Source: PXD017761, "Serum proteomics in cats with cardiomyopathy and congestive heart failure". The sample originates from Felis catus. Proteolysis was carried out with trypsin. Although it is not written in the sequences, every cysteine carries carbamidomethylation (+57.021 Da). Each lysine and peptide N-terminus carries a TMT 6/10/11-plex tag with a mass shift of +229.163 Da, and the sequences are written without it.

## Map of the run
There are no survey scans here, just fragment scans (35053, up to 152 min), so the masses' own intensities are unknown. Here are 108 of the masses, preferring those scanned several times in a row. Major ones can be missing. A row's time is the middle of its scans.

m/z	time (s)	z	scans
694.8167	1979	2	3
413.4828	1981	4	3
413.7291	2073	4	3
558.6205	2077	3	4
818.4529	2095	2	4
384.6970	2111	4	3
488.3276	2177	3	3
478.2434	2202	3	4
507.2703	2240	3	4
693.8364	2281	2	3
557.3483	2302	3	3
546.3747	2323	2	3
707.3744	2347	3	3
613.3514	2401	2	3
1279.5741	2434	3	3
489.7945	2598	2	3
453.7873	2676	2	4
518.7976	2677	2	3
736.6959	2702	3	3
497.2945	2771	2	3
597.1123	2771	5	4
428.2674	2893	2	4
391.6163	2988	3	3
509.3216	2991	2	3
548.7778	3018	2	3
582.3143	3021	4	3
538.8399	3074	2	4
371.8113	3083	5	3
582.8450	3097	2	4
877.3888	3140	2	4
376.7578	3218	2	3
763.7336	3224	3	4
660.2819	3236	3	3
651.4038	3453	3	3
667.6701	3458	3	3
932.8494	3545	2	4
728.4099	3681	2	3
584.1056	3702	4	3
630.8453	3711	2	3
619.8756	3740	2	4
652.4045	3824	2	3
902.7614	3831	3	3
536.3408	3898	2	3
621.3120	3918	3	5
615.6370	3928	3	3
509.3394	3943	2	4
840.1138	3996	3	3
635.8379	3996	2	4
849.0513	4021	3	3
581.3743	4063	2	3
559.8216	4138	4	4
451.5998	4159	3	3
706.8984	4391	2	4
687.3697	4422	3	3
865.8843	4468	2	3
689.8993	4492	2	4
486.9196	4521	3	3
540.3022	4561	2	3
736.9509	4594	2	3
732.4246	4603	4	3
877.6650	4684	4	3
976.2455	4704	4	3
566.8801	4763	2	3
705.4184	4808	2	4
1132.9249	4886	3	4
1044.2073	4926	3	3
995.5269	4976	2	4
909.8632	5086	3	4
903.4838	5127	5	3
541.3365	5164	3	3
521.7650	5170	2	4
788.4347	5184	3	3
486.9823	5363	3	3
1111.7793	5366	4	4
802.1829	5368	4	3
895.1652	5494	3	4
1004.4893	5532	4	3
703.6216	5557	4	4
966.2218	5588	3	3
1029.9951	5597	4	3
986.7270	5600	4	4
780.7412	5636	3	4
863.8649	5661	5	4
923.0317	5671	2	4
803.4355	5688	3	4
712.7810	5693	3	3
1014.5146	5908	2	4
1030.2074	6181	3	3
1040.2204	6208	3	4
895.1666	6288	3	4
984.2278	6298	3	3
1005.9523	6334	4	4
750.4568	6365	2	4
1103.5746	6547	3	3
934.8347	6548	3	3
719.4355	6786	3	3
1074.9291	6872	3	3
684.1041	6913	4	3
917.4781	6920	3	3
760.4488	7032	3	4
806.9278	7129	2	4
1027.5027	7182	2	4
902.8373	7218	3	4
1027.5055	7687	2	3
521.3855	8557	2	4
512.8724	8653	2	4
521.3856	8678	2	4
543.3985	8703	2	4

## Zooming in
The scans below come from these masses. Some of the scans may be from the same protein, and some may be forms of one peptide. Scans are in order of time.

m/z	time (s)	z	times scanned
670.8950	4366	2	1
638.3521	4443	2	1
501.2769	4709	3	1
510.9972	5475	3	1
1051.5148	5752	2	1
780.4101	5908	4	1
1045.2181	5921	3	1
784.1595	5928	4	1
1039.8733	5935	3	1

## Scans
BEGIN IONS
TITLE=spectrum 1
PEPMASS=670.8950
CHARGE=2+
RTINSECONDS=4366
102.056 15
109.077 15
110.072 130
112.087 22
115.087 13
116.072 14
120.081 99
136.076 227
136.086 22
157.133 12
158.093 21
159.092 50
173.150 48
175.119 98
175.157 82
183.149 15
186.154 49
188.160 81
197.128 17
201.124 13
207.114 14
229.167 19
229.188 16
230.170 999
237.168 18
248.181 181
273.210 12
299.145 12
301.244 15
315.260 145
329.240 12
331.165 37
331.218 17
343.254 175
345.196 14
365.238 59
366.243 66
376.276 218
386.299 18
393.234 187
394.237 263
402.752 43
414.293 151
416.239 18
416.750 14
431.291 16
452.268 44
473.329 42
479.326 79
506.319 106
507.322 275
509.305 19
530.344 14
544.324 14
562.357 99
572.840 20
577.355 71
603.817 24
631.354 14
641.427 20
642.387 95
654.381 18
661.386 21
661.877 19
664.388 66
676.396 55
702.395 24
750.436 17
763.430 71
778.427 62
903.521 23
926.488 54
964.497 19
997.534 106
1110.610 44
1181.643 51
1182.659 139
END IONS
Proposed peptide: LAYSNWK via the M+1 peak
Estimated confidence: 0.99
Fragment annotation:
  376.276 y1
  562.357 y2
  676.396 y3
  763.430 y4
  926.488 y5
  997.534 y6
  343.254 b1
  414.293 b2
  577.355 b3
  664.388 b4
  778.427 b5
  964.497 b6
  315.260 a1
  386.299 a2
  750.436 a5
  661.386 p-H2O 2+
  661.877 p-NH3 2+
  136.076 immonium Y
  159.092 immonium W
  230.170 whole tag

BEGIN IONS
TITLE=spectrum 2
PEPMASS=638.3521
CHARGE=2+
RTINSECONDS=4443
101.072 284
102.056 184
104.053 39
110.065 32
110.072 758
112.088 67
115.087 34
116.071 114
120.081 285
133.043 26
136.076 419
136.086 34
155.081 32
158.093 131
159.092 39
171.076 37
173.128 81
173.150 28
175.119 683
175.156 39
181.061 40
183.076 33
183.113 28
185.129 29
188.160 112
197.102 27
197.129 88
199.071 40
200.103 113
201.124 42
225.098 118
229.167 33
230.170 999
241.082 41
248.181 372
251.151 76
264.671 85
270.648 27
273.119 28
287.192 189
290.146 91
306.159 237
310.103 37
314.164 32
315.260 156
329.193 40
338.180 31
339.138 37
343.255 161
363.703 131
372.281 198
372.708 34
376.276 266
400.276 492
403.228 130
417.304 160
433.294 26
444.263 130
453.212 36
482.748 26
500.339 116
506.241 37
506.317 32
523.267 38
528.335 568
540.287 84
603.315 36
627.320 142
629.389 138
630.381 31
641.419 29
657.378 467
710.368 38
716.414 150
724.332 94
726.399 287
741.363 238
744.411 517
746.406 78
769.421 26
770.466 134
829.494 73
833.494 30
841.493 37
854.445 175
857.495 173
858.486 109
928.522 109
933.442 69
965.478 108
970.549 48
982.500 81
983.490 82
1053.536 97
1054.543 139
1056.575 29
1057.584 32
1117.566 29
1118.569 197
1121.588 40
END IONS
Proposed peptide: LANLEAEMR
Estimated confidence: 0.99
Fragment annotation:
  175.119 y1
  306.159 y2
  506.241 y4
  933.442 y8
  343.255 b1
  528.335 b3
  641.419 b4
  770.466 b5
  841.493 b6
  970.549 b7
  158.093 y1-NH3
  315.260 a1
  500.339 a3
  102.056 immonium E
  104.053 immonium M
  112.088 immonium R-NH3
  230.170 whole tag
Another precursor seems to contribute: GLQESLAQLNSHLDR [z=3] - y2 290.146, b2 400.276, y3 403.228, y4 540.287, y5 627.320, b4 657.378, y6 741.363, b5 744.411, y7 854.445, b6 857.495

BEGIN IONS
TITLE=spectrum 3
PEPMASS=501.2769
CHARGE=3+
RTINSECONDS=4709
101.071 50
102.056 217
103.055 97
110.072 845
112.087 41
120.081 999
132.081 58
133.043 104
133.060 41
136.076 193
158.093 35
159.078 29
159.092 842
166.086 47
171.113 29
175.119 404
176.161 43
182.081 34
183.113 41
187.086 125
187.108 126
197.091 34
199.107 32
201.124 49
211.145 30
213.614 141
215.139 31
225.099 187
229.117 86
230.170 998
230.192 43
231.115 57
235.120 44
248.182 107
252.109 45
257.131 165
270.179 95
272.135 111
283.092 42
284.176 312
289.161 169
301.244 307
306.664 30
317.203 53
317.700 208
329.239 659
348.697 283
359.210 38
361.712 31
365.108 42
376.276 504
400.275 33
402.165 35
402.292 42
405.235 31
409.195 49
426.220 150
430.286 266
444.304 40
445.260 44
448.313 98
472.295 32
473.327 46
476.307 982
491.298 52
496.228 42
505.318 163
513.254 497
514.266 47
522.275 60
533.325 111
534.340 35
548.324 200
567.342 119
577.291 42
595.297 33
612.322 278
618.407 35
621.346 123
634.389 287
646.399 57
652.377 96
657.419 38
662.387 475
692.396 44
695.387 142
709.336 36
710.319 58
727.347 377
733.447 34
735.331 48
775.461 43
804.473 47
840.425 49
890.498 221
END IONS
Proposed peptide: VFWLDVSHNR
Estimated confidence: 0.99
Fragment annotation:
  175.119 y1
  289.161 y2
  426.220 y3
  213.614 y3 2+
  513.254 y4
  257.131 y4 2+
  612.322 y5
  306.664 y5 2+
  727.347 y6
  840.425 y7
  329.239 b1
  476.307 b2
  662.387 b3
  890.498 b5
  158.093 y1-NH3
  272.135 y2-NH3
  409.195 y3-NH3
  496.228 y4-NH3
  595.297 y5-NH3
  709.336 y6-H2O
  710.319 y6-NH3
  301.244 a1
  448.313 a2
  634.389 a3
  187.108 int. VS
  201.124 int. LD-CO
  225.099 int. SH
  229.117 int. LD
  252.109 int. HN
  514.266 int. WLDV
  110.072 immonium H
  112.087 immonium R-NH3
  120.081 immonium F
  159.092 immonium W
  230.170 whole tag

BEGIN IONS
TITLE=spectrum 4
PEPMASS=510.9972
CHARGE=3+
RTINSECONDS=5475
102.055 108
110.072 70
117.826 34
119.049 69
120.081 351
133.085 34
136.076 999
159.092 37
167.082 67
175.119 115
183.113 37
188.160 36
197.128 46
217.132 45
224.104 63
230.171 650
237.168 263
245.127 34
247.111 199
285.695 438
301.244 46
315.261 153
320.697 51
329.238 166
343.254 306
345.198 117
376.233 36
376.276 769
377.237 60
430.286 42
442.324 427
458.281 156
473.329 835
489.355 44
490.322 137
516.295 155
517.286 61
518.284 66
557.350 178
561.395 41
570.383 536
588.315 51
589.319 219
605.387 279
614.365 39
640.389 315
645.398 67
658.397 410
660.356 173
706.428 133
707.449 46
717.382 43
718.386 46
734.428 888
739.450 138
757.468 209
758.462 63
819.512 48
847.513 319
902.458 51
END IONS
Proposed peptide: not identified

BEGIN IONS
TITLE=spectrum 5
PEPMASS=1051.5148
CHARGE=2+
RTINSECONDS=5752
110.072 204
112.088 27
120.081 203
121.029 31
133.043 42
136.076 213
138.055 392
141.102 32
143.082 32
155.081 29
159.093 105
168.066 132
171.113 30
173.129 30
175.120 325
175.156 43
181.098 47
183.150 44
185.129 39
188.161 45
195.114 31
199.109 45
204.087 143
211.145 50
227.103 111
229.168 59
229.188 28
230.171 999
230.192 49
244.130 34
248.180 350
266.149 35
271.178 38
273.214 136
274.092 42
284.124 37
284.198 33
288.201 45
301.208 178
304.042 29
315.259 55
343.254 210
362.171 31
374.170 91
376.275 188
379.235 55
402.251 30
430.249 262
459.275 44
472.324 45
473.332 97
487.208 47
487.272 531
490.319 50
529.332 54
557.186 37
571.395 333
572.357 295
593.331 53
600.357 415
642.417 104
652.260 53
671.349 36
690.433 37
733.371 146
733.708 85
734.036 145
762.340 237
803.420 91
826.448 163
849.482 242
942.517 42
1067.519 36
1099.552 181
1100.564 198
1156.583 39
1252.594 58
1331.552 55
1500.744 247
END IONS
Proposed peptide: LWLEGNPWDCGCPLR
Estimated confidence: 0.99
Fragment annotation:
  175.120 y1
  288.201 y2
  762.340 y6
  1331.552 y11
  343.254 b1
  529.332 b2
  642.417 b3
  942.517 b6
  1500.744 b10
  271.178 y2-NH3
  315.259 a1
  112.088 immonium R-NH3
  133.043 immonium C(cam)
  159.093 immonium W
  230.171 whole tag

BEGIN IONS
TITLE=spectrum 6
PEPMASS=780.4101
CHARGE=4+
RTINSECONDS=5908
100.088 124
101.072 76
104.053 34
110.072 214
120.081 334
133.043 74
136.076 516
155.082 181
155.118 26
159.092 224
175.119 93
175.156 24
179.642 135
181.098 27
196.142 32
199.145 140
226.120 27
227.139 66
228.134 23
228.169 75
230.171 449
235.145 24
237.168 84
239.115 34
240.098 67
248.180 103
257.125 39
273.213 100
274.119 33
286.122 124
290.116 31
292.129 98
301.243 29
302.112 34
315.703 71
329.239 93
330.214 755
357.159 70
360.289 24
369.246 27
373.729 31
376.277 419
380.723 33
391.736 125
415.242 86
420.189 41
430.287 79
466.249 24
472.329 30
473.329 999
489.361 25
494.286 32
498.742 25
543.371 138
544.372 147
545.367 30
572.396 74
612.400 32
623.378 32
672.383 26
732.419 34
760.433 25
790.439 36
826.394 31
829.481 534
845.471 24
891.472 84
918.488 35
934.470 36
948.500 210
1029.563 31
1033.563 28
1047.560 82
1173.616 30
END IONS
Proposed peptide: VTISCTGVGSSVYWYQQIPGMTPK via the M+1 peak
Estimated confidence: 0.85
Fragment annotation:
  376.277 y1
  473.329 y2
  237.168 y2 2+
  329.239 b1
  430.287 b2
  543.371 b3
  790.439 b5
  948.500 b7
  1029.563 b8-H2O
  1173.616 b10-H2O
  301.243 a1
  286.122 int. PGM
  290.116 int. GMT
  420.189 int. YQQ
  101.072 immonium Q
  104.053 immonium M
  133.043 immonium C(cam)
  136.076 immonium Y
  159.092 immonium W
  230.171 whole tag
  544.372 b3 13C

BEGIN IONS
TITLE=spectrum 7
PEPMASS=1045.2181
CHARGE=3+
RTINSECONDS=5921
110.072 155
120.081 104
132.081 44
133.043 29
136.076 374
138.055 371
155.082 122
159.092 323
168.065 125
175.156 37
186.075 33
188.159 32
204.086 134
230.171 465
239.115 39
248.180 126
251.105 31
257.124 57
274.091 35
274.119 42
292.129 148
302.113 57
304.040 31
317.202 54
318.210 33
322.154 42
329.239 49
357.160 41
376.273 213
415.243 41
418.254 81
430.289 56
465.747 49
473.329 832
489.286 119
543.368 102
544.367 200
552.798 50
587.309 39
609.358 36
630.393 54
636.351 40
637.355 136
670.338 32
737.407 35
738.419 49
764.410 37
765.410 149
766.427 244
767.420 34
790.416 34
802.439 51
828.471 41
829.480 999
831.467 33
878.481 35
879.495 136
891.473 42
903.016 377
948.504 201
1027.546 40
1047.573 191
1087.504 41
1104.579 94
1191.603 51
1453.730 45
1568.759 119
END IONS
Proposed peptide: VTISCTGVGSSVYWYQQIPGM(ox)TPK
Estimated confidence: 0.85
Fragment annotation:
  376.273 y1
  473.329 y2
  329.239 b1
  430.289 b2
  543.368 b3
  630.393 b4
  891.473 b6
  948.504 b7
  1047.573 b8
  1104.579 b9
  1191.603 b10
  302.113 int. PGM(ox)
  133.043 immonium C(cam)
  136.076 immonium Y
  159.092 immonium W
  230.171 whole tag

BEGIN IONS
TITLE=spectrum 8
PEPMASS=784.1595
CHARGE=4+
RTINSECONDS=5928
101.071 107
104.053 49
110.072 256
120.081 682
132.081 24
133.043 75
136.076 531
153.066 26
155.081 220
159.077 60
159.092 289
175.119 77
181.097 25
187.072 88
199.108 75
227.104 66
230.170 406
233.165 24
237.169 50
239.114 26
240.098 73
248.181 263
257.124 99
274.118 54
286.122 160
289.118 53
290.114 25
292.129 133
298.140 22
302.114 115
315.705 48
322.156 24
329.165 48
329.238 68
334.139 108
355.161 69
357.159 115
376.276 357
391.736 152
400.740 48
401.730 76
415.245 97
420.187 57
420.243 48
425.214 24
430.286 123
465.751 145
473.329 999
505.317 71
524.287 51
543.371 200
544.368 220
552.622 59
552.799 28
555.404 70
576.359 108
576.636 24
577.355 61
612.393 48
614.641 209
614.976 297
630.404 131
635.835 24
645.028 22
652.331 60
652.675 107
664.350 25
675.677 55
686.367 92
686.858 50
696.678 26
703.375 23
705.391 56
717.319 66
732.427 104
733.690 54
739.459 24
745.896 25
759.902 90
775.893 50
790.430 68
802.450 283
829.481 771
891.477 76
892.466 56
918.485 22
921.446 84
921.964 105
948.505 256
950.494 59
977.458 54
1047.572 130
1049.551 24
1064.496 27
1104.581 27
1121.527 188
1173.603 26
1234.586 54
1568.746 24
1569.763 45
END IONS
The same neutral mass as scan 7, in a different charge state and at about the same time. Recurring here: scan 7's b3, b4, b6, b7, b8, b9, y1 and y2.
Proposed peptide: VTISCTGVGSSVYWYQQIPGM(ox)TPK
Estimated confidence: 0.85
Fragment annotation:
  376.276 y1
  473.329 y2
  237.169 y2 2+
  329.238 b1
  430.286 b2
  543.371 b3
  630.404 b4
  790.430 b5
  891.477 b6
  948.505 b7
  1047.572 b8
  1104.581 b9
  612.393 b4-H2O
  1173.603 b10-H2O
  420.187 int. YQQ
  101.071 immonium Q
  104.053 immonium M
  133.043 immonium C(cam)
  136.076 immonium Y
  159.092 immonium W
  230.170 whole tag

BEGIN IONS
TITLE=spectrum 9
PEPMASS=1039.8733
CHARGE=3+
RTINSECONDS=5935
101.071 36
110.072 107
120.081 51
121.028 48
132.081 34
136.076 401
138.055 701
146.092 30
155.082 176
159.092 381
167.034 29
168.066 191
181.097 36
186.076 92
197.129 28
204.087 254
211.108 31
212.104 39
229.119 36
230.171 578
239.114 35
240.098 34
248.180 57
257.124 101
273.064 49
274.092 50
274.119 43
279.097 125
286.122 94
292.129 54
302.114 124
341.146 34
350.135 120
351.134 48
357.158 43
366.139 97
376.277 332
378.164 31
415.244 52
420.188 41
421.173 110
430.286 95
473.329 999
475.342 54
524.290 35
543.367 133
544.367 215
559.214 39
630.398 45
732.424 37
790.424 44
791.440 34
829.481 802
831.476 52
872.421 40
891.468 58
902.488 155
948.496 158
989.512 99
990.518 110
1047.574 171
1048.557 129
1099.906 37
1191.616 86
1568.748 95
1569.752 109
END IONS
Compared with scan 8, this peptide measures about 16.01 Da lighter. Shared peaks include that scan's b3, b4, b5, b6, b7, b8, y1 and y2.
Proposed peptide: VTISCTGVGSSVYWYQQIPGMTPK
Estimated confidence: 0.90
Fragment annotation:
  376.277 y1
  473.329 y2
  430.286 b2
  543.367 b3
  630.398 b4
  790.424 b5
  891.468 b6
  948.496 b7
  1047.574 b8
  1191.616 b10
  286.122 int. PGM
  420.188 int. YQQ
  101.071 immonium Q
  136.076 immonium Y
  159.092 immonium W
  230.171 whole tag

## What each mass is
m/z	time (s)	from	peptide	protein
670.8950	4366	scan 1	LAYSNWK via the M+1 peak	MBL2
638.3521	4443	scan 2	LANLEAEMR	MBL2
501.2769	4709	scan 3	VFWLDVSHNR	IGFALS
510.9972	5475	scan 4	unassigned	-
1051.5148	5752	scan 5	LWLEGNPWDCGCPLR	IGFALS
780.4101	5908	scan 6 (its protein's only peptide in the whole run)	VTISCTGVGSSVYWYQQIPGMTPK via the M+1 peak	Ig lambda variable (A0A291NH71) (rests on one peptide)
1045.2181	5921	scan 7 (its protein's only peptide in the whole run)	VTISCTGVGSSVYWYQQIPGM(ox)TPK	Ig lambda variable (A0A291NH71) (rests on one peptide)
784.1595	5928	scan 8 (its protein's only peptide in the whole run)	VTISCTGVGSSVYWYQQIPGM(ox)TPK	Ig lambda variable (A0A291NH71) (rests on one peptide)
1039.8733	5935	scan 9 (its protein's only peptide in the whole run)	VTISCTGVGSSVYWYQQIPGMTPK	Ig lambda variable (A0A291NH71) (rests on one peptide)

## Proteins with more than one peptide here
- Scans 1 and 2: 2 peptides of C-type lectin domain-containing protein (MBL2, A0ABI7Z8N3). These scans cover residues 100-108 and 198-204 of its 243 residues.
- Scans 3 and 5: 2 peptides of Insulin like growth factor binding protein acid labile subunit (IGFALS, A0ABI7WBJ0). These scans cover residues 651-660 and 698-712 of its 772 residues.